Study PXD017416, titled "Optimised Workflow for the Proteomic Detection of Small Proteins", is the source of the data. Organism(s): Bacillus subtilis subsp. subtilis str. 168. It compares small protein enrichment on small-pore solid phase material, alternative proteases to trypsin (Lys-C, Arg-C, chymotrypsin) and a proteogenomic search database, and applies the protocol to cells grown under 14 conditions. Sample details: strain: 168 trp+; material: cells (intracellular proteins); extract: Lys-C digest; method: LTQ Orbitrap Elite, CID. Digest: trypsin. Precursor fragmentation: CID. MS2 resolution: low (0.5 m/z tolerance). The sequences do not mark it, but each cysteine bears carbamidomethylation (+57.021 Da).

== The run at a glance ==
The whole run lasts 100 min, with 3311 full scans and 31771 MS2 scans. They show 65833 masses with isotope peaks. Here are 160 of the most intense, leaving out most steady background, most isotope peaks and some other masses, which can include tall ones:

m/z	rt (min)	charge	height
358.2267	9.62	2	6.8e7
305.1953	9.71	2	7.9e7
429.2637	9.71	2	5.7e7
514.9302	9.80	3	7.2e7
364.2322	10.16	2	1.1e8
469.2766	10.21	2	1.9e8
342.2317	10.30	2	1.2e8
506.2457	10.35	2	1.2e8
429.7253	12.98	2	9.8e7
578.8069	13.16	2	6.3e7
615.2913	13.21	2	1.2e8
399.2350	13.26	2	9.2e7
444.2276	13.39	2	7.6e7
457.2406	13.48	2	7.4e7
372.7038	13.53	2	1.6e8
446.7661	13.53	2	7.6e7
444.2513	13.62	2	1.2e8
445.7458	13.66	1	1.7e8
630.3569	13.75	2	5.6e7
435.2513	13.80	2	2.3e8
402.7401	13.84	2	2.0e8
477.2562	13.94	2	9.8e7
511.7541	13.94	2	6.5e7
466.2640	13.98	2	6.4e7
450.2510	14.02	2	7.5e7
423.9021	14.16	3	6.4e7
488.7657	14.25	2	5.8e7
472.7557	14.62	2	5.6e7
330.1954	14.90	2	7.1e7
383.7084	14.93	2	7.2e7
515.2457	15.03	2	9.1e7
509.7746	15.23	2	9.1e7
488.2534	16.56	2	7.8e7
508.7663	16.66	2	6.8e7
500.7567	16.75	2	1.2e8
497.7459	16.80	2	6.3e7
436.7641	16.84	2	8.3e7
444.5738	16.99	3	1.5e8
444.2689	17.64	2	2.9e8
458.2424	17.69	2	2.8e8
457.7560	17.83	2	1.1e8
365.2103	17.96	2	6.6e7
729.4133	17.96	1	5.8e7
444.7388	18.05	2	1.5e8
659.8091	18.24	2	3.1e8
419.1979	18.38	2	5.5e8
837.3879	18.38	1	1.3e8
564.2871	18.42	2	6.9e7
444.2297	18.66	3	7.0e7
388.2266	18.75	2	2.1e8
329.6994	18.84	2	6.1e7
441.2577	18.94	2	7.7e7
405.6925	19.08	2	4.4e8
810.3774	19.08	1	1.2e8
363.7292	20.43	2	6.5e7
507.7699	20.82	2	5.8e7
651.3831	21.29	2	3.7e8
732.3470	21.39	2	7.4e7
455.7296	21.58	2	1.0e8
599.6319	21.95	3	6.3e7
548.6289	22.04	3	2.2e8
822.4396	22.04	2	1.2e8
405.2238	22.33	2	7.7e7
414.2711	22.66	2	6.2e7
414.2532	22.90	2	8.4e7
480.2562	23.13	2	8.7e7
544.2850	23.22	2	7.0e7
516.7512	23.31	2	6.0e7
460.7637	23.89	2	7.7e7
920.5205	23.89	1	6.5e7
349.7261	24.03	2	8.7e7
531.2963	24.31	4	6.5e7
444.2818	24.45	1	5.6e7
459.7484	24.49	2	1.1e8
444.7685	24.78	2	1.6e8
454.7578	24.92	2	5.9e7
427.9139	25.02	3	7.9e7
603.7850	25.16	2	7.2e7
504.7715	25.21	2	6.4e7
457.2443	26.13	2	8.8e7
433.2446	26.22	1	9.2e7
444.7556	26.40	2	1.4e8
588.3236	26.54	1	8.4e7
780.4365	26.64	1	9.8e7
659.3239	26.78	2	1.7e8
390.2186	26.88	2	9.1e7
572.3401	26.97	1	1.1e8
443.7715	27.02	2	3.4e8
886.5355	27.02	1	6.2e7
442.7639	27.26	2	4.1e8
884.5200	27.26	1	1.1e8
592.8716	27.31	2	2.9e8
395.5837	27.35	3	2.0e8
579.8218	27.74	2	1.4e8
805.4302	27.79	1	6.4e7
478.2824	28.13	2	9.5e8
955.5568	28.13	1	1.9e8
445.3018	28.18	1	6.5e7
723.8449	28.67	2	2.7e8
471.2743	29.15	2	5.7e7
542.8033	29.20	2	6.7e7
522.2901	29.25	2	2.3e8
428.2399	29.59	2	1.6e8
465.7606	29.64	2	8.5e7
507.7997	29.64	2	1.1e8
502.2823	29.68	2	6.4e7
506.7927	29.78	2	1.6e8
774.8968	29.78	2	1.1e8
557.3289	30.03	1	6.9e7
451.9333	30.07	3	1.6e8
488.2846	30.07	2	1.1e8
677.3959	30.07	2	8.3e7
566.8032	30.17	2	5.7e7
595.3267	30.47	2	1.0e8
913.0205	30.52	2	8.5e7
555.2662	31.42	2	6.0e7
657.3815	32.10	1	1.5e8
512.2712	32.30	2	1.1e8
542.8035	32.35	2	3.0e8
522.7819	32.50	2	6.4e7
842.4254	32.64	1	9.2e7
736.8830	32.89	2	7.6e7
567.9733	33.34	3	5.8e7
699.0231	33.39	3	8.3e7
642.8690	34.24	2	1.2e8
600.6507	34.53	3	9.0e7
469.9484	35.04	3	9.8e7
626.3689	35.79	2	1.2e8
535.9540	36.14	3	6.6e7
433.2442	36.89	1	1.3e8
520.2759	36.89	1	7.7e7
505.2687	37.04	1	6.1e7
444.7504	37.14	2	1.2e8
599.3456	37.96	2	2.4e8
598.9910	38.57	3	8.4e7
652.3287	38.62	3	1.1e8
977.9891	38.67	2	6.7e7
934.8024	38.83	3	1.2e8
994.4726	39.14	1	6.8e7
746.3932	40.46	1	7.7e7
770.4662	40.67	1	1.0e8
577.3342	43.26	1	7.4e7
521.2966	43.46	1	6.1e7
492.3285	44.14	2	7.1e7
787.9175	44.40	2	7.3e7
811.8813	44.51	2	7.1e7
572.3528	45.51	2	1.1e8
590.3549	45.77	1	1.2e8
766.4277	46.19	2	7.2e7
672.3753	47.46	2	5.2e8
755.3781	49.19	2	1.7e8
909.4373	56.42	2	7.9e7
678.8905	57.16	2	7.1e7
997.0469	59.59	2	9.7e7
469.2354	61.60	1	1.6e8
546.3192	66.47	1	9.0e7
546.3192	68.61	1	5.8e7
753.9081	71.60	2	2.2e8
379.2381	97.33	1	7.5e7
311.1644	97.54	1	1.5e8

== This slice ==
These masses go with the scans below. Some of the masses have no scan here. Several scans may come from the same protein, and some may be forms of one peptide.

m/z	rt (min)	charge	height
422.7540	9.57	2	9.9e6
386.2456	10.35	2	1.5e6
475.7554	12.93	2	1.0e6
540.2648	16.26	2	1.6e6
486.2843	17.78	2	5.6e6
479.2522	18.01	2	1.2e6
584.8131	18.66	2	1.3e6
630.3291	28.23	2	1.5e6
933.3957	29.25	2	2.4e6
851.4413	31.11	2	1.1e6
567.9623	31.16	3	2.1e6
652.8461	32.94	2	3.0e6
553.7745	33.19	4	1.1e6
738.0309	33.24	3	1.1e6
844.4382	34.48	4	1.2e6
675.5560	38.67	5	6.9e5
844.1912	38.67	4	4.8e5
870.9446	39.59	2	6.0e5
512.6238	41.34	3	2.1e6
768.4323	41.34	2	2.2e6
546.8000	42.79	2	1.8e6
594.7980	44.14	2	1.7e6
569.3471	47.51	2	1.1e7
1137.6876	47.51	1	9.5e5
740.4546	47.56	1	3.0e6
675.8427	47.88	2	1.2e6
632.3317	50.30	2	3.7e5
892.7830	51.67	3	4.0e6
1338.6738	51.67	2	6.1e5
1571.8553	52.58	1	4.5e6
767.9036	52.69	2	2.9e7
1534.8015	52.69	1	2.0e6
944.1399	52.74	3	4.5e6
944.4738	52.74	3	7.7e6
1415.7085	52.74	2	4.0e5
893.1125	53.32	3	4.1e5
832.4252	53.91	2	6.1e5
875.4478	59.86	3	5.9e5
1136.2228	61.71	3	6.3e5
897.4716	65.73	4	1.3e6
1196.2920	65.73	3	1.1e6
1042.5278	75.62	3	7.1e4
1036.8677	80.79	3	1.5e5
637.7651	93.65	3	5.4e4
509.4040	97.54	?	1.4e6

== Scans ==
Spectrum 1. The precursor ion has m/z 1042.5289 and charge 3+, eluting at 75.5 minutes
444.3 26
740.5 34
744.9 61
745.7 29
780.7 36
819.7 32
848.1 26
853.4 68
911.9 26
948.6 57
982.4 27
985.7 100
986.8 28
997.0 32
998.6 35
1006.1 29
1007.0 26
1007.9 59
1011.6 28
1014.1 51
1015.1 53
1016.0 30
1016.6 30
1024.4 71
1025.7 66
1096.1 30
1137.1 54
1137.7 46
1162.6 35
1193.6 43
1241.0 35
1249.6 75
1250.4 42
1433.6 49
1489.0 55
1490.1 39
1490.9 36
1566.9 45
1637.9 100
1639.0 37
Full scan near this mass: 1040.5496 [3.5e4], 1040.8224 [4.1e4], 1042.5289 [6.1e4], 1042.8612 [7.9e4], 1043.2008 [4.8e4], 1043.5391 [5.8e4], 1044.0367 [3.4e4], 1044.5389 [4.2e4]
Proposed peptide: GGGEIVNLLGN[Deamidated]GSAYYAPAASLTEM[Oxidation]VEAILK
Match confidence: moderate, 80%
Not ruled out: another sequence or form, very weak, 20%
Peak assignments:
| m/z | ion |
|---|---|
| 444.3 | y4+ |
| 740.5 | b8+ |
| 780.7 | y15++ |
| 819.7 | y7+ or b17++ |
| 948.6 | y8+ |
| 982.4 | b21++ |
| 1137.1 | y22++ |
| 1162.6 | y10+ |
| 1193.6 | y23++ |
| 1433.6 | b29++ |
| 1489.0 | y14+ |
| 1490.1 | y14+ M+1 |
| 1566.9 | b16+ |
| 1637.9 | b17+ |
| 1639.0 | b17+ M+1 |

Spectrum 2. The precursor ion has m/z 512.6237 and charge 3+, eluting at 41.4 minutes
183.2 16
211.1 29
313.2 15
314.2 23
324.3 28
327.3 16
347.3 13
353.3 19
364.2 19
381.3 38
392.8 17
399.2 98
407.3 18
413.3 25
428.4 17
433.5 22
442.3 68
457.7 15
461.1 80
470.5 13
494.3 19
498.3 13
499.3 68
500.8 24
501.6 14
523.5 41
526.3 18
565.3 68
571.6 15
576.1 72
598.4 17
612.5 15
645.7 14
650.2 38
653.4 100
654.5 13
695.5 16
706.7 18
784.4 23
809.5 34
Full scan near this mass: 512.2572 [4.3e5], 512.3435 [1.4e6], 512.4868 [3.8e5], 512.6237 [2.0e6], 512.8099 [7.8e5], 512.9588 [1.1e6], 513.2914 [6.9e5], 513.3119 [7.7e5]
Proposed peptide: RIAEQEGVFVFLK
Match confidence: very strong, 99%
Not ruled out: none
Peak assignments:
| m/z | ion |
|---|---|
| 313.2 | a3+ |
| 324.3 | b3-NH3+ |
| 327.3 | y5++ |
| 364.2 | b6++ |
| 392.8 | b7++ |
| 407.3 | y3+ |
| 442.3 | b8++ |
| 565.3 | b10++ |
| 598.4 | b5+ or y10++ |
| 653.4 | y5+ |
| 654.5 | y5+ M+1 |
| 695.5 | b12++ |
| 784.4 | b7+ |
| 809.5 | y7+ |

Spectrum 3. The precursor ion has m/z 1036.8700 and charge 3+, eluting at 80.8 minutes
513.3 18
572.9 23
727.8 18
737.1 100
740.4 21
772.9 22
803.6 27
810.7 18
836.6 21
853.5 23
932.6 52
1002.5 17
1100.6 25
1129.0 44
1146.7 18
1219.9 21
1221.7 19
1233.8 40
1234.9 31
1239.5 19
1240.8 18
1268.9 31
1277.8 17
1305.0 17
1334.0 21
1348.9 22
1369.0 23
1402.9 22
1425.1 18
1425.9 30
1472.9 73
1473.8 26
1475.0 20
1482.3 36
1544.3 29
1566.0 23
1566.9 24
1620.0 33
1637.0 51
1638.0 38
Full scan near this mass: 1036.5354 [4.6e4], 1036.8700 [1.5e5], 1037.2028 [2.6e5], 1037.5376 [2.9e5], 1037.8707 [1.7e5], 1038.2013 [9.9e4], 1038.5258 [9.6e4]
Proposed peptide: GGGEIVNLLGNGSAYYAPAASLTEMVEAILK
Match confidence: strong, 90%
Not ruled out: none
Peak assignments:
| m/z | ion |
|---|---|
| 513.3 | b6+ |
| 737.1 | y14++ |
| 740.4 | b8+ |
| 772.9 | y15++ |
| 803.6 | y7+ |
| 836.6 | b9-NH3+ |
| 853.5 | b9+ |
| 932.6 | y8+ |
| 1129.0 | y22++ |
| 1146.7 | y10+ |
| 1221.7 | b14-H2O+ |
| 1233.8 | y11+ |
| 1234.9 | y11+ M+1 |
| 1239.5 | b14+ |
| 1268.9 | b26++ |
| 1305.0 | y12+ |
| 1369.0 | b28++ |
| 1402.9 | b15+ |
| 1425.1 | b29++ |
| 1472.9 | y14+ |
| 1473.8 | y14+ M+1 |
| 1566.0 | b16+ |
| 1566.9 | b16+ M+1 |
| 1637.0 | b17+ |
| 1638.0 | b17+ M+1 |

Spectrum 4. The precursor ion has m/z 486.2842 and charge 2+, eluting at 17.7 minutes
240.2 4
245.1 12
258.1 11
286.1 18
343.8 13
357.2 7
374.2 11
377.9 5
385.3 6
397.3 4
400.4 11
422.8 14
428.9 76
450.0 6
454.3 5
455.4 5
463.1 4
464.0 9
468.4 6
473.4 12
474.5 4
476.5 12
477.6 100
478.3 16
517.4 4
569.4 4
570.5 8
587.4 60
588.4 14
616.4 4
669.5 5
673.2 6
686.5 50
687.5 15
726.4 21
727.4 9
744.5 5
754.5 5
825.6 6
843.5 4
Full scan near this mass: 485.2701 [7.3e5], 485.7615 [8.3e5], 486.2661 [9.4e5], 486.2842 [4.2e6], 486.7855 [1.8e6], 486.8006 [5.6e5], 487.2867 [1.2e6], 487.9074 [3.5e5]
Proposed peptide: ERVNVNLK
Match confidence: strong, 95%
Not ruled out: none
Peak assignments:
| m/z | ion |
|---|---|
| 258.1 | a2+ |
| 286.1 | b2+ |
| 343.8 | y6++ |
| 374.2 | y3+ |
| 385.3 | b3+ |
| 455.4 | y4-H2O+ |
| 473.4 | y4+ |
| 474.5 | y4+ M+1 |
| 477.6 | p-H2O++ |
| 569.4 | y5-H2O+ |
| 587.4 | y5+ |
| 588.4 | y5+ M+1 |
| 669.5 | y6-NH3+ |
| 686.5 | y6+ |
| 687.5 | y6+ M+1 |

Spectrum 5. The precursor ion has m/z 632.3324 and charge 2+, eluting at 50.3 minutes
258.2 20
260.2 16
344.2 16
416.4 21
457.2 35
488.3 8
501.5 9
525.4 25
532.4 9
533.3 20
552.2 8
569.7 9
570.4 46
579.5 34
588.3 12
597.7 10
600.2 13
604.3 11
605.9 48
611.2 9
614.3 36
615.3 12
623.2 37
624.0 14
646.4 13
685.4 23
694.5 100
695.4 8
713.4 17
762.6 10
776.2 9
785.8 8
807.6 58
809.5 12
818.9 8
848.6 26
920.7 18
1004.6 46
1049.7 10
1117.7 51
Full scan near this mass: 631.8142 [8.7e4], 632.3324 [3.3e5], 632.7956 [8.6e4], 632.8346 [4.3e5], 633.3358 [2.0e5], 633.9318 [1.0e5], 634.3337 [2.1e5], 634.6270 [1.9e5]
Proposed peptide: DVELLDYRIQ
Match confidence: very strong, 99%
Not ruled out: none
Peak assignments:
| m/z | ion |
|---|---|
| 260.2 | y2+ |
| 344.2 | b3+ |
| 416.4 | y3+ |
| 457.2 | b4+ |
| 525.4 | y8++ |
| 570.4 | b5+ |
| 579.5 | y4+ |
| 623.2 | p-H2O++ |
| 685.4 | b6+ |
| 694.5 | y5+ |
| 695.4 | y5+ M+1 |
| 807.6 | y6+ |
| 848.6 | b7+ |
| 920.7 | y7+ |
| 1004.6 | b8+ |
| 1049.7 | y8+ |
| 1117.7 | b9+ |

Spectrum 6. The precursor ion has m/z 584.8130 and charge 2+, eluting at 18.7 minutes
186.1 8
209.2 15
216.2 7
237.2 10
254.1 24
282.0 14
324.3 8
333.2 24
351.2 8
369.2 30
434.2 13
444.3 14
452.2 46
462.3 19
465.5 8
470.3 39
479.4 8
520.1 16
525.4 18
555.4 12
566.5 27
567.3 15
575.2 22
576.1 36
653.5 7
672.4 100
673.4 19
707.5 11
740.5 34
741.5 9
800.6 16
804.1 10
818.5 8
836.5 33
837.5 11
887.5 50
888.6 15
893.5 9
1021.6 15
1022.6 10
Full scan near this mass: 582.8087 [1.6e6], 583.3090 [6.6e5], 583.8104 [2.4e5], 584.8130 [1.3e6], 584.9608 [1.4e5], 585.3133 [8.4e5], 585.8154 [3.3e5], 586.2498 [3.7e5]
Proposed peptide: unidentified

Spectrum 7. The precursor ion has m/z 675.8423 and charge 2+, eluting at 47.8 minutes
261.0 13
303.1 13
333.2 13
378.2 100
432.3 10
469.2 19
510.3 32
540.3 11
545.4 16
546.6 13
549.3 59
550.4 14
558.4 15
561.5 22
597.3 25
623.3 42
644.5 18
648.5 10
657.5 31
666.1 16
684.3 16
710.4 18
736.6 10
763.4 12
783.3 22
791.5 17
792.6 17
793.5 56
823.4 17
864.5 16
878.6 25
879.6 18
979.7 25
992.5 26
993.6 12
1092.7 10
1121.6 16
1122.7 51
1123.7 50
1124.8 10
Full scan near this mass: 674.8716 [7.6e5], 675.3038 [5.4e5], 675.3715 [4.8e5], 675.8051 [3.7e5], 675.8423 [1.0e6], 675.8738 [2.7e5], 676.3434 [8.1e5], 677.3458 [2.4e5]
Proposed peptide: EEIDAGLLSFEK
Match confidence: very strong, 99%
Not ruled out: none
Peak assignments:
| m/z | ion |
|---|---|
| 469.2 | b4-H2O+ |
| 510.3 | y4+ |
| 540.3 | b5-H2O+ |
| 558.4 | b5+ |
| 597.3 | b6-H2O+ |
| 623.3 | y5+ |
| 710.4 | b7-H2O+ |
| 736.6 | y6+ |
| 793.5 | y7+ |
| 823.4 | b8-H2O+ |
| 864.5 | y8+ |
| 979.7 | y9+ |
| 1092.7 | y10+ |

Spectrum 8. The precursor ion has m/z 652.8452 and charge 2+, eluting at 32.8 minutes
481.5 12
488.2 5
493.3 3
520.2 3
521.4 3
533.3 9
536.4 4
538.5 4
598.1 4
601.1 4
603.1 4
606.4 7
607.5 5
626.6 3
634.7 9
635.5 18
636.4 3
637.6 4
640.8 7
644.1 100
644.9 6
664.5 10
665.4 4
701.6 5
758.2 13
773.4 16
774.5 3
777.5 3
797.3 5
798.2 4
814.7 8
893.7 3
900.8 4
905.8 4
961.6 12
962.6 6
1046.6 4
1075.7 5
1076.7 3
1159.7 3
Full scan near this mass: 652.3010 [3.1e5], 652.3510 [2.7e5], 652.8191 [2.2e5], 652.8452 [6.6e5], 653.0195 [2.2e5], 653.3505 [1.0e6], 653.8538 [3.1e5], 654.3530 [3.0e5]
Proposed peptide: QTNPSIQFLEK
Match confidence: very strong, 98%
Not ruled out: none
Peak assignments:
| m/z | ion |
|---|---|
| 481.5 | y8++ |
| 536.4 | y4+ |
| 538.5 | y9++ |
| 644.1 | p-H2O++ |
| 664.5 | y5+ |
| 665.4 | y5+ M+1 |
| 777.5 | y6+ |
| 961.6 | y8+ |
| 962.6 | y8+ M+1 |
| 1075.7 | y9+ |
| 1076.7 | y9+ M+1 |
| 1159.7 | y10-NH3+ |

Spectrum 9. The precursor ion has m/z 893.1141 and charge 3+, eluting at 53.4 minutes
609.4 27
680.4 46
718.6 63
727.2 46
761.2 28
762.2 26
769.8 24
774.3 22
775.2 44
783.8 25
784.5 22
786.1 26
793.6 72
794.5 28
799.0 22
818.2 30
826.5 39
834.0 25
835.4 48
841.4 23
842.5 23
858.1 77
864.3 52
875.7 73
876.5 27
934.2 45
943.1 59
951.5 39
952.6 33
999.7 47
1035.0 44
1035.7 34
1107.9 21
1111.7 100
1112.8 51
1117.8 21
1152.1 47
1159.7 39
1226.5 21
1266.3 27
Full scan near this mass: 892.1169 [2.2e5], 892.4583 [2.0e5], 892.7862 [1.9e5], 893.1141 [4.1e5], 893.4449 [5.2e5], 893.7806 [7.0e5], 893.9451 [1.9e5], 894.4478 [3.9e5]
Proposed peptide: ILIFGHQN[Deamidated]PDTDTICSAIAYADLK
Match confidence: weak, 45%
Not ruled out: ILIFGHQ[Deamidated]NPDTDTICSAIAYADLK, weak, 40%; another sequence or form, very weak, 15%
Peak assignments, taking the likeliest candidate:
| m/z | ion |
|---|---|
| 609.4 | y5+ |
| 680.4 | y6+ |
| 727.2 | b13++ |
| 783.8 | b14++ |
| 793.6 | y7+ |
| 794.5 | y7+ M+1 |
| 864.3 | b15++ or y8+ |
| 943.1 | b17++ |
| 951.5 | y9+ |
| 999.7 | b18++ |
| 1035.0 | b19++ |
| 1111.7 | y10+ |
| 1112.8 | y10+ M+1 |
| 1152.1 | b21++ |
| 1226.5 | y22++ |
| 1266.3 | b23++ |

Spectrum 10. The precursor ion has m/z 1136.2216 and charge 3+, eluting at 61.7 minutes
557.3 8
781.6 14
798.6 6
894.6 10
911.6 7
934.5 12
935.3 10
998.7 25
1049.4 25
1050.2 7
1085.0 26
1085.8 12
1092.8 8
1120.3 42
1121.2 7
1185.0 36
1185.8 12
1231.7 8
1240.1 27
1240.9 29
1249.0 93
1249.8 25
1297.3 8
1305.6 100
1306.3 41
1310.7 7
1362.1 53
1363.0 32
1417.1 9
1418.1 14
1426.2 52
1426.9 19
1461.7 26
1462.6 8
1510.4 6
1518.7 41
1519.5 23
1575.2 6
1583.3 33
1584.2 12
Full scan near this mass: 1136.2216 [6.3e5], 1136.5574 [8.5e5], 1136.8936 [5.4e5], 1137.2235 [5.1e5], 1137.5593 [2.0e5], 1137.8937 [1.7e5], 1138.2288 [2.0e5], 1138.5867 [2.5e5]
Proposed peptide: NQENAQLIQEAATGAGSVEAIYNTLERCIDK
Match confidence: strong, 90%
Not ruled out: none
Peak assignments:
| m/z | ion |
|---|---|
| 557.3 | b5+ |
| 798.6 | b7+ |
| 911.6 | b8+ |
| 934.5 | y16++ |
| 998.7 | y18++ |
| 1049.4 | y19++ |
| 1085.0 | y20++ |
| 1120.3 | y21++ |
| 1185.0 | y22++ |
| 1249.0 | y23++ |
| 1305.6 | y24++ |
| 1310.7 | b12+ |
| 1362.1 | y25++ |
| 1417.1 | y26-H2O++ or y26-NH3++ |
| 1426.2 | y26++ |
| 1461.7 | y27++ |
| 1518.7 | y28++ |

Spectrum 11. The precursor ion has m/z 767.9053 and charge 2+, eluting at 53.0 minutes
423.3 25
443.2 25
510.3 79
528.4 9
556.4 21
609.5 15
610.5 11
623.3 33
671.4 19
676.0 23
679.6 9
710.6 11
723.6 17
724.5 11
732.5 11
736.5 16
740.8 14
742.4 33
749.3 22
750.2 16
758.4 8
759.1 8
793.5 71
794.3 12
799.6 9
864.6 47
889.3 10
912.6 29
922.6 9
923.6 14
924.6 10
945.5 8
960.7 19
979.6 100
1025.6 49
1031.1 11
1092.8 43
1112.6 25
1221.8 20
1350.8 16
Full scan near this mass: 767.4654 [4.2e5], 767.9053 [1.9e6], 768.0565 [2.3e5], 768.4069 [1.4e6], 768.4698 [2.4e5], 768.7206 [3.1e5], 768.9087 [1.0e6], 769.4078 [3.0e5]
Against scan 7, the neutral mass is about 184.13 Da heavier. Shared peaks include that scan's y4+, y5+, y6+, y7+, y8+, y9+ and y10+. Moved by the same mass: scan 7's b5+ to 742.4 (b7+ here).
Proposed peptide: ALEEIDAGLLSFEK
Match confidence: very strong, 99%
Not ruled out: none
Peak assignments:
| m/z | ion |
|---|---|
| 423.3 | y3+ |
| 443.2 | b4+ |
| 510.3 | y4+ |
| 528.4 | a5+ |
| 556.4 | b5+ |
| 623.3 | y5+ |
| 671.4 | b6+ |
| 676.0 | y12++ |
| 723.6 | y13-H2O++ |
| 732.5 | y13++ |
| 736.5 | y6+ |
| 742.4 | b7+ |
| 759.1 | p-H2O++ |
| 793.5 | y7+ |
| 794.3 | y7+ M+1 |
| 799.6 | b8+ |
| 864.6 | y8+ |
| 912.6 | b9+ |
| 979.6 | y9+ |
| 1025.6 | b10+ |
| 1092.8 | y10+ |
| 1112.6 | b11+ |
| 1221.8 | y11+ |
| 1350.8 | y12+ |

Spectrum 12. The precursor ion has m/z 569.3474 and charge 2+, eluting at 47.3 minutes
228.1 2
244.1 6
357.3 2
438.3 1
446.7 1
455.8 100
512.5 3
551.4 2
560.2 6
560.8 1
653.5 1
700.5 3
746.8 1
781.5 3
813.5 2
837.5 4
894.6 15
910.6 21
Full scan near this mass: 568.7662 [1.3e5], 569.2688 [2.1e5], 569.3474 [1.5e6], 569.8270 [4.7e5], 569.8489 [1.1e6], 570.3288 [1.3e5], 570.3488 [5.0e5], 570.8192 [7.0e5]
Proposed peptide: GGIPLETLIPK
Match confidence: very strong, 99%
Not ruled out: none
Peak assignments:
| m/z | ion |
|---|---|
| 244.1 | y2+ |
| 357.3 | y3+ |
| 438.3 | b5+ |
| 455.8 | y8++ |
| 512.5 | y9++ |
| 700.5 | y6+ |
| 781.5 | b8+ |
| 894.6 | b9+ |
| 910.6 | y8+ |

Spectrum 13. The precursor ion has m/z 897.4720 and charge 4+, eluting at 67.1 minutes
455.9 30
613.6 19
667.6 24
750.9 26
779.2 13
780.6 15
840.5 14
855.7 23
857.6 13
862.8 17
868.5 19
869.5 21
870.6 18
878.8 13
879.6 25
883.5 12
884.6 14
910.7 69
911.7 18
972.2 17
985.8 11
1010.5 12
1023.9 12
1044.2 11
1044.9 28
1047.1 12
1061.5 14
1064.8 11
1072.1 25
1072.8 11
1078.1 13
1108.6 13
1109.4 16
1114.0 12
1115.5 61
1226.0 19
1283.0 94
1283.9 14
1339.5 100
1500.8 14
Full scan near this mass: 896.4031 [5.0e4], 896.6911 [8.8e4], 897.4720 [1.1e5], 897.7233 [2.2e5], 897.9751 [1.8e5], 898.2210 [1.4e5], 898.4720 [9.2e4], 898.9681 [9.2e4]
Proposed peptide: DVTGFVLGGHGDDMVPLVRYSYAGGIPLETLIPK
Match confidence: strong, 90%
Not ruled out: none
Peak assignments:
| m/z | ion |
|---|---|
| 455.9 | y8++ |
| 750.9 | b15++ |
| 855.7 | b25+++ or b17++ |
| 910.7 | y8+ |
| 911.7 | y8+ M+1 |
| 1044.2 | y19++ |
| 1108.6 | b21++ |
| 1115.5 | b32+++ |
| 1226.0 | b23++ |
| 1283.0 | b25++ |
| 1339.5 | b26++ |
| 1500.8 | b15+ |

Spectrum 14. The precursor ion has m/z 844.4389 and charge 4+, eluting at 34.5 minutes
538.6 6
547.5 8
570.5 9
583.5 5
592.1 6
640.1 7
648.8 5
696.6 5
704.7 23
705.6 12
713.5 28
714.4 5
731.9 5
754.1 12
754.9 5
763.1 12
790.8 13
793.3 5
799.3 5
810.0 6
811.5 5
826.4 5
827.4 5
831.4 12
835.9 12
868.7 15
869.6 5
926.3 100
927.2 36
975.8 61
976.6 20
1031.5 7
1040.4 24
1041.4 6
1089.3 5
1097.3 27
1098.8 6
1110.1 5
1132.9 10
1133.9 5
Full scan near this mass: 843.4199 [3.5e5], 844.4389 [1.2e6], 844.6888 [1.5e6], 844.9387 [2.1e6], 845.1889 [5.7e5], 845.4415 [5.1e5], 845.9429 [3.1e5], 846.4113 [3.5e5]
Proposed peptide: QESPRLVETAANEVN[Deamidated]GVILVDHNERQQSIK
Match confidence: weak, 50%
Not ruled out: QESPRLVETAANEVNGVILVDHN[Deamidated]ERQQSIK, very weak, 10%; QESPRLVETAANEVNGVILVDHNERQ[Deamidated]QSIK, very weak, 10%; QESPRLVETAANEVNGVILVDHNERQQ[Deamidated]SIK, very weak, 10%; another sequence or form, very weak, 20%
Peak assignments, taking the likeliest candidate:
| m/z | ion |
|---|---|
| 570.5 | y9++ |
| 713.5 | b13++ |
| 763.1 | b14++ |
| 790.8 | y13++ |
| 868.7 | y15++ |
| 926.3 | y16++ |
| 975.8 | y17++ |
| 1040.4 | y18++ or b9+ |
| 1097.3 | y19++ |
| 1132.9 | y20++ |

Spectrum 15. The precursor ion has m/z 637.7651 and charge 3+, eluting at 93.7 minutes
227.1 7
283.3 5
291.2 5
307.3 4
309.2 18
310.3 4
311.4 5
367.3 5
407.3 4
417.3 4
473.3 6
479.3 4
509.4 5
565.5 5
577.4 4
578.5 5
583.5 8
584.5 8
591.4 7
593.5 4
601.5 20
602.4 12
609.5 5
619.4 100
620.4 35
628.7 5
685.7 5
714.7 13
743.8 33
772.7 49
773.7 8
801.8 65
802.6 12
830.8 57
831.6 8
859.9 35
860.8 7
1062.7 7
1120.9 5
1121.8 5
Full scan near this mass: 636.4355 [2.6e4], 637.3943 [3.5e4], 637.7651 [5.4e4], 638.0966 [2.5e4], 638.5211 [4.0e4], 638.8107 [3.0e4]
Proposed peptide: not identified

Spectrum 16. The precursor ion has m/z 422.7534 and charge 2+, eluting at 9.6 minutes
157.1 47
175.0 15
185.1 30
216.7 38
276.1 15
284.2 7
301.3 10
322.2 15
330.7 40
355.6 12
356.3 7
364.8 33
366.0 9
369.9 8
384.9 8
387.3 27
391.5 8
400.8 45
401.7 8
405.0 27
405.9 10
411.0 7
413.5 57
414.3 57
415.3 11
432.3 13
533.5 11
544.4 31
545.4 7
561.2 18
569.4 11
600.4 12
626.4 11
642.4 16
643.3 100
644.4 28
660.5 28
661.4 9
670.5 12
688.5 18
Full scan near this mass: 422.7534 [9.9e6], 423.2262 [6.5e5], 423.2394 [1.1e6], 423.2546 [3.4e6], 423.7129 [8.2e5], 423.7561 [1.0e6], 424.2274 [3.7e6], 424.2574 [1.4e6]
Proposed peptide: AIVERTR
Match confidence: very strong, 99%
Not ruled out: none
Peak assignments:
| m/z | ion |
|---|---|
| 157.1 | a2+ |
| 175.0 | y1+ |
| 185.1 | b2+ |
| 276.1 | y2+ |
| 284.2 | b3+ |
| 330.7 | y5++ |
| 387.3 | y6++ |
| 432.3 | y3+ |
| 561.2 | y4+ |
| 569.4 | b5+ |
| 642.4 | y5-H2O+ or a6+ |
| 660.5 | y5+ |
| 661.4 | y5+ M+1 |
| 670.5 | b6+ |

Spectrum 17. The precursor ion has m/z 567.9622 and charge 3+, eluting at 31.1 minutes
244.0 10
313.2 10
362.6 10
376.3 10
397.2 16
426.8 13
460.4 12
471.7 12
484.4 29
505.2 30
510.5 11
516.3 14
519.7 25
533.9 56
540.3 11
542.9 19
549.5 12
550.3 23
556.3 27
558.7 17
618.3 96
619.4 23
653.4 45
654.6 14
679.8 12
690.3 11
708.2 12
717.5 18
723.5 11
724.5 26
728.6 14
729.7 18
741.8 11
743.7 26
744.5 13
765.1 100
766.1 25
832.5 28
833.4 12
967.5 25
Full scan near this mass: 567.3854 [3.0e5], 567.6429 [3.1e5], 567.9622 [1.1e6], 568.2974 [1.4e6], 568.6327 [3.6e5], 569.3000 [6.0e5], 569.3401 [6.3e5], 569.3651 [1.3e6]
Proposed peptide: ESAGRGIAQDVLEASAK
Match confidence: very strong, 99%
Not ruled out: none
Peak assignments:
| m/z | ion |
|---|---|
| 376.3 | y4+ |
| 426.8 | b9-H2O++ |
| 484.4 | b10-H2O++ |
| 505.2 | y5+ |
| 516.3 | y10++ |
| 533.9 | b11-H2O++ |
| 540.3 | b6-H2O+ |
| 542.9 | b11++ |
| 618.3 | y6+ |
| 619.4 | y6+ M+1 |
| 653.4 | b7-H2O+ |
| 690.3 | b14-H2O++ |
| 708.2 | y14++ |
| 717.5 | y7+ |
| 743.7 | y15++ |
| 832.5 | y8+ |
| 833.4 | y8+ M+1 |

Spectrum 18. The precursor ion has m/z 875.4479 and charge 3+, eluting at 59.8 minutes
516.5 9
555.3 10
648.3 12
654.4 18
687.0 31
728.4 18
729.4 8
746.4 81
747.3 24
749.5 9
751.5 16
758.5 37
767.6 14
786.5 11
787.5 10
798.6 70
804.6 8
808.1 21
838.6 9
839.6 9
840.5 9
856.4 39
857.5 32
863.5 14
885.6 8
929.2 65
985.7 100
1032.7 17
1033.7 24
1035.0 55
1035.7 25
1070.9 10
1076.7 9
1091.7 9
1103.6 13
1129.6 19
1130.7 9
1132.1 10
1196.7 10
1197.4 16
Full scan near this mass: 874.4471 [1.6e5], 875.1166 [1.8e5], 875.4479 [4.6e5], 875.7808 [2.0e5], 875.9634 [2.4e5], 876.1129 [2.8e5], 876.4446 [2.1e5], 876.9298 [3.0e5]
Proposed peptide: DDPNLVILEIEPEDIRLMNAGEK as its M+1 isotope
Match confidence: strong, 90%
Not ruled out: none
Peak assignments:
| m/z | ion |
|---|---|
| 516.5 | y9++ |
| 555.3 | b5+ |
| 654.4 | b6+ |
| 687.0 | y12++ |
| 751.5 | y13++ |
| 798.6 | y21+++ |
| 808.1 | y14++ |
| 863.5 | b8-NH3+ or y15-H2O++ |
| 929.2 | y16++ |
| 985.7 | y17++ |
| 1035.0 | y18++ |
| 1091.7 | y19++ |
| 1129.6 | y10-NH3+ |
| 1130.7 | y10-NH3+ M+1 |
| 1197.4 | y21++ |

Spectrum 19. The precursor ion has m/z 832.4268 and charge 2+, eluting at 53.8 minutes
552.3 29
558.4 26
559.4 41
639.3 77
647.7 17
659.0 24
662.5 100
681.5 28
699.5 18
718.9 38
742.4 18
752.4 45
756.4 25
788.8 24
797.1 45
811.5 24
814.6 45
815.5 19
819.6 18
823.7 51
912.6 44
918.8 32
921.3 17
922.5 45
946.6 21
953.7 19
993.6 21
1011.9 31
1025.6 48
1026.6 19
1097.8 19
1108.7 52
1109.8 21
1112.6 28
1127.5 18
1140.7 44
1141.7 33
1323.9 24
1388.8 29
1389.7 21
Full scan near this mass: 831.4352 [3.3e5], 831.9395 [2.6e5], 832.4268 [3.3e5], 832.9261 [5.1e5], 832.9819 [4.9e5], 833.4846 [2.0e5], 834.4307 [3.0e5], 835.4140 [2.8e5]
Against scan 11, this peptide measures about 129.04 Da heavier. Shared peaks include that scan's b7+, b9+, b10+ and b11+. Moved by the same mass: that scan's y3+ to 552.3 (y4+ here), y4+ to 639.3 (y5+ here), y5+ to 752.4 (y6+ here), y7+ to 922.5 (y8+ here), y8+ to 993.6 (y9+ here).
Proposed peptide: ALEEIDAGLLSFEKE
Match confidence: very strong, 99%
Not ruled out: none
Peak assignments:
| m/z | ion |
|---|---|
| 552.3 | y4+ |
| 639.3 | y5+ |
| 742.4 | b7+ |
| 752.4 | y6+ |
| 797.1 | y14++ |
| 823.7 | p-H2O++ |
| 912.6 | b9+ |
| 922.5 | y8+ |
| 993.6 | y9+ |
| 1025.6 | b10+ |
| 1026.6 | b10+ M+1 |
| 1108.7 | y10+ |
| 1109.8 | y10+ M+1 |
| 1112.6 | b11+ |
| 1388.8 | b13+ |
| 1389.7 | b13+ M+1 |

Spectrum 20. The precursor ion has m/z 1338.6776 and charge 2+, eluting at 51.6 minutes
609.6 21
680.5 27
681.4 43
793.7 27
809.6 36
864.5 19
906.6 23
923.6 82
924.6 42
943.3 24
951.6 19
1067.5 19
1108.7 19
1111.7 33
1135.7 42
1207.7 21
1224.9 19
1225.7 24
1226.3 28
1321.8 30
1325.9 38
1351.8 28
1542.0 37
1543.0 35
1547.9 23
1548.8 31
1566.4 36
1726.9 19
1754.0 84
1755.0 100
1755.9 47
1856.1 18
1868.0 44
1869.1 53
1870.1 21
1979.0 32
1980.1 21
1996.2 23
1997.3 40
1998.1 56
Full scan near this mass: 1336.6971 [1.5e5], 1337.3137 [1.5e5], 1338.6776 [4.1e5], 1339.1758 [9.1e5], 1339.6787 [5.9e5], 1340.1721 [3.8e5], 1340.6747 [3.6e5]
Proposed peptide: ILIFGHQNPDTDTICSAIAYADLK
Match confidence: strong, 90%
Not ruled out: none
Peak assignments:
| m/z | ion |
|---|---|
| 609.6 | y5+ |
| 680.5 | y6+ |
| 681.4 | b6+ |
| 793.7 | y7+ |
| 809.6 | b7+ |
| 864.5 | y8+ |
| 906.6 | b8-NH3+ |
| 923.6 | b8+ |
| 924.6 | b8+ M+1 |
| 951.6 | y9+ |
| 1067.5 | y19++ |
| 1111.7 | y10+ |
| 1135.7 | b10+ |
| 1207.7 | y11-NH3+ |
| 1224.9 | y11+ |
| 1225.7 | y22++ |
| 1325.9 | y12+ |
| 1351.8 | b12+ |
| 1542.0 | y14+ |
| 1543.0 | y14+ M+1 |
| 1547.9 | b14-H2O+ |
| 1754.0 | y16+ |
| 1755.0 | y16+ M+1 |
| 1856.1 | a17+ |
| 1868.0 | y17+ |
| 1869.1 | y17+ M+1 |
| 1996.2 | y18+ |

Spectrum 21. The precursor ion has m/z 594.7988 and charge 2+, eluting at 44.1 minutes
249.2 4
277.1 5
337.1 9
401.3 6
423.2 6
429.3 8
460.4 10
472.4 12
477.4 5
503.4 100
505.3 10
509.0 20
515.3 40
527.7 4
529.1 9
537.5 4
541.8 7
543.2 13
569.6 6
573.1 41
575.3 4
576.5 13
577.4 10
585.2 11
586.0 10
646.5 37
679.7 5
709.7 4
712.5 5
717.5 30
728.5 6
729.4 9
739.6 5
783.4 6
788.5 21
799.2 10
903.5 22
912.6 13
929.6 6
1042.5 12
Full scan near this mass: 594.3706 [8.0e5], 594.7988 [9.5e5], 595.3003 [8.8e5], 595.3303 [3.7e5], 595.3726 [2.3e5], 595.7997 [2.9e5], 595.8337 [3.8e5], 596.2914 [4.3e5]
Proposed peptide: GDIDAAWEALK
Match confidence: very strong, 99%
Not ruled out: none
Peak assignments:
| m/z | ion |
|---|---|
| 401.3 | b4+ |
| 460.4 | y4+ |
| 472.4 | b5+ |
| 509.0 | y9++ |
| 515.3 | a6+ |
| 543.2 | b6+ |
| 646.5 | y5+ |
| 717.5 | y6+ |
| 729.4 | b7+ |
| 788.5 | y7+ |
| 903.5 | y8+ |
| 929.6 | b9+ |
| 1042.5 | b10+ |

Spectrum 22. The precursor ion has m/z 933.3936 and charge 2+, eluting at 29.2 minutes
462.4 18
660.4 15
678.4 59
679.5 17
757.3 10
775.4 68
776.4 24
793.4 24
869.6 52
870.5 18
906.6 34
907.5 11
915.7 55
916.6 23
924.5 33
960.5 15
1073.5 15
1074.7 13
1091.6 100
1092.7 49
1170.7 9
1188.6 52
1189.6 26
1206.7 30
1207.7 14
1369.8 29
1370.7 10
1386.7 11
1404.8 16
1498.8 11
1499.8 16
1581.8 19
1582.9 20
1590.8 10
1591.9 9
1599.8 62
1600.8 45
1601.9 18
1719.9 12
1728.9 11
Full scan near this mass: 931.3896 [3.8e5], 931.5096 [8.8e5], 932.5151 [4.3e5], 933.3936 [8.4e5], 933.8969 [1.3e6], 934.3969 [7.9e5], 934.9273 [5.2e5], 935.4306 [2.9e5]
Proposed peptide: HETEYDGQLDSEWEK
Match confidence: very strong, 99%
Not ruled out: none
Peak assignments:
| m/z | ion |
|---|---|
| 462.4 | y3+ |
| 660.4 | b5+ |
| 678.4 | y5+ |
| 679.5 | y5+ M+1 |
| 757.3 | b6-H2O+ |
| 775.4 | b6+ |
| 793.4 | y6+ |
| 906.6 | y7+ |
| 907.5 | y7+ M+1 |
| 924.5 | p-H2O++ |
| 960.5 | b8+ |
| 1073.5 | b9+ |
| 1091.6 | y9+ |
| 1092.7 | y9+ M+1 |
| 1170.7 | b10-H2O+ |
| 1188.6 | b10+ |
| 1206.7 | y10+ |
| 1207.7 | y10+ M+1 |
| 1369.8 | y11+ |
| 1370.7 | y11+ M+1 |
| 1386.7 | b12-H2O+ |
| 1404.8 | b12+ |
| 1498.8 | y12+ |
| 1581.8 | y13-H2O+ |
| 1582.9 | y13-H2O+ M+1 |
| 1590.8 | b13+ |
| 1591.9 | b13+ M+1 |
| 1599.8 | y13+ |
| 1600.8 | y13+ M+1 |
| 1719.9 | b14+ |
| 1728.9 | y14+ |

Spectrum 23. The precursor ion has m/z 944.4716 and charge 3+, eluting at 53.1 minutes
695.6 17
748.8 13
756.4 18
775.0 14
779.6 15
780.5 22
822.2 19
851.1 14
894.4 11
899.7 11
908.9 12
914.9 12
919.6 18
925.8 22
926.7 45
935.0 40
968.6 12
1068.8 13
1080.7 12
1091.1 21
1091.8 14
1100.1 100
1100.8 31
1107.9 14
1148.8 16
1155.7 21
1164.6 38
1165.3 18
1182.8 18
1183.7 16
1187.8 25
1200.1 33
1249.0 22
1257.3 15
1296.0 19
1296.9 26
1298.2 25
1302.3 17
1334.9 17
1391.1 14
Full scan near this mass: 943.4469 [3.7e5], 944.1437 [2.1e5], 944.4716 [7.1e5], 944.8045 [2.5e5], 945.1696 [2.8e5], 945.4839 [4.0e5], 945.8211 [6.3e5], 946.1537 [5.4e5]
Proposed peptide: LGFNAEPVRLGQVN[Deamidated]GETQYALDYFK as its M+1 isotope
Match confidence: moderate, 80%
Not ruled out: LGFN[Deamidated]AEPVRLGQVN[Deamidated]GETQYALDYFK, very weak, 5%; another sequence or form, very weak, 15%
Peak assignments, taking the likeliest candidate:
| m/z | ion |
|---|---|
| 756.4 | y6+ |
| 775.0 | y13++ |
| 919.6 | y7+ |
| 1080.7 | b10-NH3+ |
| 1100.1 | y19++ |
| 1148.8 | y9+ |
| 1164.6 | y20++ |
| 1187.8 | b22++ |
| 1200.1 | y21++ |
| 1257.3 | y22++ |
| 1334.9 | y11+ |

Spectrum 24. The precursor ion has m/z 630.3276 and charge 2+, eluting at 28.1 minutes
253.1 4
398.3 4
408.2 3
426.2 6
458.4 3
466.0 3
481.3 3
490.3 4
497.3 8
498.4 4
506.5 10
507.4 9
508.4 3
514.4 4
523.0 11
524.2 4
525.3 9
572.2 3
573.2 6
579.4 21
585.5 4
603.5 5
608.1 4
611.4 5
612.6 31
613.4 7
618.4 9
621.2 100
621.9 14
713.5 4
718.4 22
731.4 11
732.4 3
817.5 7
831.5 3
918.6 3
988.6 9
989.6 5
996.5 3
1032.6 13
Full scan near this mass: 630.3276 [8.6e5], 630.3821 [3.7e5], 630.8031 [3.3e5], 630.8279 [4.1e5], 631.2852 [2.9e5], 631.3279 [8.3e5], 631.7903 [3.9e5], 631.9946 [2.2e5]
Proposed peptide: QVNTVDIEDVK
Match confidence: very strong, 99%
Not ruled out: none
Peak assignments:
| m/z | ion |
|---|---|
| 426.2 | b4-NH3+ |
| 490.3 | y4+ |
| 514.4 | a5+ |
| 524.2 | b5-H2O+ |
| 525.3 | b5-NH3+ |
| 603.5 | y5+ |
| 621.2 | p-H2O++ |
| 718.4 | y6+ |
| 817.5 | y7+ |
| 918.6 | y8+ |
| 996.5 | b9-H2O+ |
| 1032.6 | y9+ |

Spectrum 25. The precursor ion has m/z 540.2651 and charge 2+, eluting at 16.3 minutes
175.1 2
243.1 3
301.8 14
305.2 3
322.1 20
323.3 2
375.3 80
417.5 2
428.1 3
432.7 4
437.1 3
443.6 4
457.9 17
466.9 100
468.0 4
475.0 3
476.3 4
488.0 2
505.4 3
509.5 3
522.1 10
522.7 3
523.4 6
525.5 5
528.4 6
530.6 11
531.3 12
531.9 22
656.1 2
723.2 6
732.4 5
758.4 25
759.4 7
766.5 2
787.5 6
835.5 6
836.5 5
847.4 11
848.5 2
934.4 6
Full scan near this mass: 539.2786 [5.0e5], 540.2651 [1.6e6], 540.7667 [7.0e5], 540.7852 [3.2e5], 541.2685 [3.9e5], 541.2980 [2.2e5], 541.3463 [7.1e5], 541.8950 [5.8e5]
Proposed peptide: unknown

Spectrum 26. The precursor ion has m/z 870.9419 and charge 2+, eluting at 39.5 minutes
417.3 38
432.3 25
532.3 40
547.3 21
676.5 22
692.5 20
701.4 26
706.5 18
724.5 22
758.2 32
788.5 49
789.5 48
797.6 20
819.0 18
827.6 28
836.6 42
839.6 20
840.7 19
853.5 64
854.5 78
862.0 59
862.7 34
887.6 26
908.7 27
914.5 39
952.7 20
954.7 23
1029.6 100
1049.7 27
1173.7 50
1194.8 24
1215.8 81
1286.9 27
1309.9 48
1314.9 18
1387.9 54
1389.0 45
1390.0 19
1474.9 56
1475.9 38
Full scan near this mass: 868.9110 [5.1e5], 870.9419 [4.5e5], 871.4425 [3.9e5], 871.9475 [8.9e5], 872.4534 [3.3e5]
Proposed peptide: HESPQIFIIQ[Deamidated]N[Deamidated]GEVK
Match confidence: very strong, 99%
Not ruled out: none
Peak assignments:
| m/z | ion |
|---|---|
| 432.3 | y4+ |
| 547.3 | y5+ |
| 676.5 | y6+ |
| 692.5 | b6+ |
| 789.5 | y7+ |
| 839.6 | b7+ |
| 862.0 | p-H2O++ |
| 952.7 | b8+ |
| 1049.7 | y9+ |
| 1194.8 | b10+ |
| 1309.9 | b11+ |
| 1387.9 | y12+ |
| 1389.0 | y12+ M+1 |
| 1474.9 | y13+ |
| 1475.9 | y13+ M+1 |

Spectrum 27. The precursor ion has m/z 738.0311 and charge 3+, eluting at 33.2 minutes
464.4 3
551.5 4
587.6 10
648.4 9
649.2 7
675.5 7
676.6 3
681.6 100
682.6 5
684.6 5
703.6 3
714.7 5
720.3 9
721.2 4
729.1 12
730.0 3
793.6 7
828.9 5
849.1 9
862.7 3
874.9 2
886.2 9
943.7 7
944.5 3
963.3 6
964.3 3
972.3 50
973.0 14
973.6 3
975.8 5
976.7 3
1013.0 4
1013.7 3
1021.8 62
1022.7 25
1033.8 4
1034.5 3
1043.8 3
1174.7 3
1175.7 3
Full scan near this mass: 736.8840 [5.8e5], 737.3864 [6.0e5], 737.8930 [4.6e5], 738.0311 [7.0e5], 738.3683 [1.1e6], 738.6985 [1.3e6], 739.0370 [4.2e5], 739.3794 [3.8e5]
Proposed peptide: AVVGDNAFAHESGIHQDGFLK
Match confidence: very strong, 99%
Not ruled out: none
Peak assignments:
| m/z | ion |
|---|---|
| 464.4 | y4+ |
| 551.5 | y10++ |
| 648.4 | y18+++ |
| 681.6 | y19+++ |
| 720.3 | y13++ |
| 793.6 | y14++ |
| 828.9 | y15++ |
| 874.9 | b17++ |
| 886.2 | y16++ |
| 972.3 | y18++ |
| 1021.8 | y19++ |

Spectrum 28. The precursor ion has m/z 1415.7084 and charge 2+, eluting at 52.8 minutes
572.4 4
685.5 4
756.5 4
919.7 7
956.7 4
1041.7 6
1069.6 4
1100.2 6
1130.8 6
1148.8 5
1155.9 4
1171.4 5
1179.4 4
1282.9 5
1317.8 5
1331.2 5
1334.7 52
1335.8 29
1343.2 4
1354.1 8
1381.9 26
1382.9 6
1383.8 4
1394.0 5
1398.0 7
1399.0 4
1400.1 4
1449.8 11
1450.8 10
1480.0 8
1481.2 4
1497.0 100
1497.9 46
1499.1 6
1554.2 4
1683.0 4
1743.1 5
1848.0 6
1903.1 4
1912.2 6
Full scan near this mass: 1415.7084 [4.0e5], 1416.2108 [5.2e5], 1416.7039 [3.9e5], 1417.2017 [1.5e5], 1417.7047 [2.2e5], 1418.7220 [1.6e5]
Proposed peptide: LGFNAEPVRLGQVN[Deamidated]GETQYALDYFK
Match confidence: strong, 90%
Not ruled out: none
Peak assignments:
| m/z | ion |
|---|---|
| 572.4 | y4+ |
| 685.5 | y5+ |
| 756.5 | y6+ |
| 919.7 | y7+ |
| 956.7 | a9+ |
| 1100.2 | y19++ |
| 1130.8 | y9-H2O+ |
| 1148.8 | y9+ |
| 1282.9 | b12+ |
| 1317.8 | y11-NH3+ |
| 1334.7 | y11+ |
| 1335.8 | y11+ M+1 |
| 1381.9 | b13+ |
| 1382.9 | b13+ M+1 |
| 1449.8 | y12+ |
| 1450.8 | y12+ M+1 |
| 1480.0 | b14-NH3+ |
| 1497.0 | b14+ |
| 1497.9 | b14+ M+1 |
| 1683.0 | b16+ |
| 1912.2 | b18+ |

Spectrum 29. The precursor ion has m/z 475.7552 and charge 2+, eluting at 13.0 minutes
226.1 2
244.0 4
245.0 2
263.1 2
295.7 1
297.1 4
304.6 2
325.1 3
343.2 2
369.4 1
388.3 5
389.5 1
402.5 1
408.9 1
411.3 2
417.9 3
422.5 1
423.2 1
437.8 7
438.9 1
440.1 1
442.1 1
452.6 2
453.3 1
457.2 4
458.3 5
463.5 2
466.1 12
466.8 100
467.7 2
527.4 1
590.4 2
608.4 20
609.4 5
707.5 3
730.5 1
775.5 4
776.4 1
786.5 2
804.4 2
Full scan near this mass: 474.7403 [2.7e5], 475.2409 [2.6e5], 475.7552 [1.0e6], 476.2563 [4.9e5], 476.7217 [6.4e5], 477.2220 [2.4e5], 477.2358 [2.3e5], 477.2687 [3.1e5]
Proposed peptide: ENVPNIHK
Match confidence: moderate, 80%
Not ruled out: another sequence or form, very weak, 20%
Peak assignments:
| m/z | ion |
|---|---|
| 226.1 | b2-H2O+ |
| 244.0 | b2+ |
| 304.6 | y5++ |
| 325.1 | b3-H2O+ |
| 343.2 | b3+ |
| 466.8 | p-H2O++ |
| 590.4 | y5-H2O+ |
| 608.4 | y5+ |
| 609.4 | y5+ M+1 |
| 707.5 | y6+ |

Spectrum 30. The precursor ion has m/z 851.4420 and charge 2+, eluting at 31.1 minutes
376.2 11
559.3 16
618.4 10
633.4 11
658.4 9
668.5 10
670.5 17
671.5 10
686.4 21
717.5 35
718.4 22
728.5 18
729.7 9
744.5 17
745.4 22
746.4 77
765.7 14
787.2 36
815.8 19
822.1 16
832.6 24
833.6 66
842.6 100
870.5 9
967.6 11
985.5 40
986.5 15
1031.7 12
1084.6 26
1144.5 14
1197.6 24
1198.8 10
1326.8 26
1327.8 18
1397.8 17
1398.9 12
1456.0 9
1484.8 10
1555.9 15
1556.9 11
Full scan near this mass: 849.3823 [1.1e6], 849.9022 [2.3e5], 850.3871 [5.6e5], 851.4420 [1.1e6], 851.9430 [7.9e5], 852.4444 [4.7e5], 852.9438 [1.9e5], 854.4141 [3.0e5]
Same neutral mass as scan 17, at another charge and at about the same time. The peaks in common include scan 17's y4+, y6+, y7+ and y8+.
Proposed peptide: ESAGRGIAQDVLEASAK
Match confidence: very strong, 99%
Not ruled out: none
Peak assignments:
| m/z | ion |
|---|---|
| 376.2 | y4+ |
| 618.4 | y6+ |
| 670.5 | y13-H2O++ |
| 717.5 | y7+ |
| 787.2 | y16++ |
| 832.6 | y8+ |
| 842.6 | p-H2O++ |
| 870.5 | b9+ |
| 967.6 | b10-H2O+ |
| 985.5 | b10+ |
| 986.5 | b10+ M+1 |
| 1031.7 | y10+ |
| 1084.6 | b11+ |
| 1144.5 | y11+ |
| 1197.6 | b12+ |
| 1198.8 | b12+ M+1 |
| 1326.8 | b13+ |
| 1327.8 | b13+ M+1 |
| 1397.8 | b14+ |
| 1398.9 | b14+ M+1 |
| 1484.8 | b15+ |
| 1555.9 | b16+ |
| 1556.9 | b16+ M+1 |

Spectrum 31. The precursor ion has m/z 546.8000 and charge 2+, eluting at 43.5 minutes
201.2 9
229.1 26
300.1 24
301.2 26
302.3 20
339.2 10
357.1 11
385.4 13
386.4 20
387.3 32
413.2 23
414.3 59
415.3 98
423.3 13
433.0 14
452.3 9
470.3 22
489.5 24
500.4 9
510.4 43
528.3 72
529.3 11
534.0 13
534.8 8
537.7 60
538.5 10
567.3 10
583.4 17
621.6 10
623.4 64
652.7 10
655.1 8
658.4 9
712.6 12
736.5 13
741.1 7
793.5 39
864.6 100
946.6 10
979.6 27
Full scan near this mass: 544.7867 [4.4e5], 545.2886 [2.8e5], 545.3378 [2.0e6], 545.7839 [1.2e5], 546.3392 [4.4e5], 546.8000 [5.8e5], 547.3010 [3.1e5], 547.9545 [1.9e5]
Compared with scan 7, the neutral mass is about 258.08 Da lighter. The peaks in common include scan 7's y4+, y5+, y6+, y7+, y8+ and y9+. Moved by the same mass: that scan's b5+ to 300.1 (b3+ here).
Proposed peptide: IDAGLLSFEK
Match confidence: very strong, 99%
Not ruled out: none
Peak assignments:
| m/z | ion |
|---|---|
| 201.2 | a2+ |
| 229.1 | b2+ |
| 300.1 | b3+ |
| 339.2 | b4-H2O+ |
| 357.1 | b4+ |
| 423.3 | y3+ |
| 433.0 | y8++ |
| 452.3 | b5-H2O+ |
| 470.3 | b5+ |
| 510.4 | y4+ |
| 537.7 | p-H2O++ |
| 583.4 | b6+ |
| 623.4 | y5+ |
| 736.5 | y6+ |
| 793.5 | y7+ |
| 864.6 | y8+ |
| 946.6 | b9+ |
| 979.6 | y9+ |

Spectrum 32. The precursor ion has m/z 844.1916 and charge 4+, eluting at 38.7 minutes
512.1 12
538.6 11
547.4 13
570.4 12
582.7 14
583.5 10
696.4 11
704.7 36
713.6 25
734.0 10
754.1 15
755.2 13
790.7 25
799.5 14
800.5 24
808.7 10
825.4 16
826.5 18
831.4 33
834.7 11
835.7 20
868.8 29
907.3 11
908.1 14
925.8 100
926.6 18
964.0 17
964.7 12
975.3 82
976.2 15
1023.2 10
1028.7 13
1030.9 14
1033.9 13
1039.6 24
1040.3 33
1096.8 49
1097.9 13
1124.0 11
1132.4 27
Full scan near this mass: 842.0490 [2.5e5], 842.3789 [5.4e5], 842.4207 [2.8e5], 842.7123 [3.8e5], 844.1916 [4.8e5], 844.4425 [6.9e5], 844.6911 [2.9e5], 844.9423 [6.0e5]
Proposed peptide: QESPRLVETAANEVNGVILVDHNERQQSIK
Match confidence: strong, 90%
Not ruled out: none
Peak assignments:
| m/z | ion |
|---|---|
| 570.4 | y9++ or a5+ |
| 713.6 | b13++ |
| 734.0 | y12++ |
| 790.7 | y13++ |
| 868.8 | y15++ |
| 925.8 | y16++ |
| 975.3 | y17++ |
| 1039.6 | y18++ or y28+++ |
| 1096.8 | y19++ |
| 1132.4 | y20++ |

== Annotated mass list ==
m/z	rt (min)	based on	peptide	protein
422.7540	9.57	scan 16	AIVERTR	mdh
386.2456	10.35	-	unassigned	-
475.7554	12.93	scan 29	ENVPNIHK (uncertain)	leuA, if the peptide is right
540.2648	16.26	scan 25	unassigned	-
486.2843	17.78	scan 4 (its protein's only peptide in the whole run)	ERVNVNLK	hsdRR (rests on one peptide)
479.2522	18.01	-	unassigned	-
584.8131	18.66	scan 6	unassigned	-
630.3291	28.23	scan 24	QVNTVDIEDVK	ppaC
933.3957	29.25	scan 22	HETEYDGQLDSEWEK	sinR
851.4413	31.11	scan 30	ESAGRGIAQDVLEASAK	leuA
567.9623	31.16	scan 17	ESAGRGIAQDVLEASAK	leuA
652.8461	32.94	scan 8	QTNPSIQFLEK	sinR
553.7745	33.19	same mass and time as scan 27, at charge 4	AVVGDNAFAHESGIHQDGFLK	leuA
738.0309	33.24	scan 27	AVVGDNAFAHESGIHQDGFLK	leuA
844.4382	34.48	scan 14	QESPRLVETAANEVN[Deamidated]GVILVDHNERQQSIK (site uncertain)	ppaC
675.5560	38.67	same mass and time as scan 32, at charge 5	QESPRLVETAANEVNGVILVDHNERQQSIK	ppaC
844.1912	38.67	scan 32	QESPRLVETAANEVNGVILVDHNERQQSIK	ppaC
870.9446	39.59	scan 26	HESPQIFIIQ[Deamidated]N[Deamidated]GEVK	brxC
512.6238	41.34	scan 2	RIAEQEGVFVFLK	brxC
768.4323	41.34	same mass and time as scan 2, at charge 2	RIAEQEGVFVFLK	brxC
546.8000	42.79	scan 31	IDAGLLSFEK	rpoZ
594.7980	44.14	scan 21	GDIDAAWEALK	leuA
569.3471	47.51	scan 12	GGIPLETLIPK	mdh
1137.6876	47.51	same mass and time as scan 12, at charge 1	GGIPLETLIPK	mdh
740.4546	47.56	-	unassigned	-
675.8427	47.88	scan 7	EEIDAGLLSFEK	rpoZ
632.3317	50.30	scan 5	DVELLDYRIQ	leuA
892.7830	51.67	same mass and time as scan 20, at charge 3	ILIFGHQNPDTDTICSAIAYADLK	ppaC
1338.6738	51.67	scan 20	ILIFGHQNPDTDTICSAIAYADLK	ppaC
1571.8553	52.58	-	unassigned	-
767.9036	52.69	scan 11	ALEEIDAGLLSFEK	rpoZ
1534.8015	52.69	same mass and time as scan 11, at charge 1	ALEEIDAGLLSFEK	rpoZ
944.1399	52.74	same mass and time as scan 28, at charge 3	LGFNAEPVRLGQVN[Deamidated]GETQYALDYFK	ppaC
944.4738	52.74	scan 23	LGFNAEPVRLGQVN[Deamidated]GETQYALDYFK as its M+1 isotope (uncertain)	ppaC
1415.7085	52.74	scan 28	LGFNAEPVRLGQVN[Deamidated]GETQYALDYFK	ppaC
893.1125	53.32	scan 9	ILIFGHQN[Deamidated]PDTDTICSAIAYADLK (only a guess)	ppaC, if the peptide is right
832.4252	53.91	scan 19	ALEEIDAGLLSFEKE	rpoZ
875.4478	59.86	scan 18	DDPNLVILEIEPEDIRLMNAGEK as its M+1 isotope	ydaG
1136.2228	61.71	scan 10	NQENAQLIQEAATGAGSVEAIYNTLERCIDK	leuA
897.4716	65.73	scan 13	DVTGFVLGGHGDDMVPLVRYSYAGGIPLETLIPK	mdh
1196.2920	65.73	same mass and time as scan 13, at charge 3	DVTGFVLGGHGDDMVPLVRYSYAGGIPLETLIPK	mdh
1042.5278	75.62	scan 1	GGGEIVNLLGN[Deamidated]GSAYYAPAASLTEM[Oxidation]VEAILK (uncertain)	mdh, if the peptide is right
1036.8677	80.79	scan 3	GGGEIVNLLGNGSAYYAPAASLTEMVEAILK	mdh
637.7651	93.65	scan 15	unassigned	-
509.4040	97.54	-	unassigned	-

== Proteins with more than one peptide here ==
- Scans 2 and 26: 2 peptides of Monothiol bacilliredoxin BrxC (brxC, P39914). These scans cover residues 14-26 and 76-90 of its 108 residues.
- Scans 3, 12, 13 and 16: 4 peptides of Malate dehydrogenase (mdh, P49814). These scans cover residues 171-204, 209-215 and 217-247 of its 312 residues. Scan 1 may belong here too.
- Scans 5, 10, 17, 21, 27 and 30: 5 peptides of 2-isopropylmalate synthase (leuA, P94565). These scans cover residues 78-88, 285-305, 413-453 and 475-491 of its 518 residues. Scan 29 may belong here too.
- Scans 7, 11, 19 and 31: 4 peptides of DNA-directed RNA polymerase subunit omega (rpoZ, O35011). These scans cover residues 50-64 of its 67 residues.
- Scans 8 and 22: 2 peptides of HTH-type transcriptional regulator SinR (sinR, P06533). These scans cover residues 39-49 and 66-80 of its 111 residues.
- Scans 14, 20, 23, 24, 28 and 32: 4 peptides of Manganese-dependent inorganic pyrophosphatase (ppaC, P37487). These scans cover residues 4-27, 30-84 and 218-228 of its 309 residues. Scan 9 may belong here too.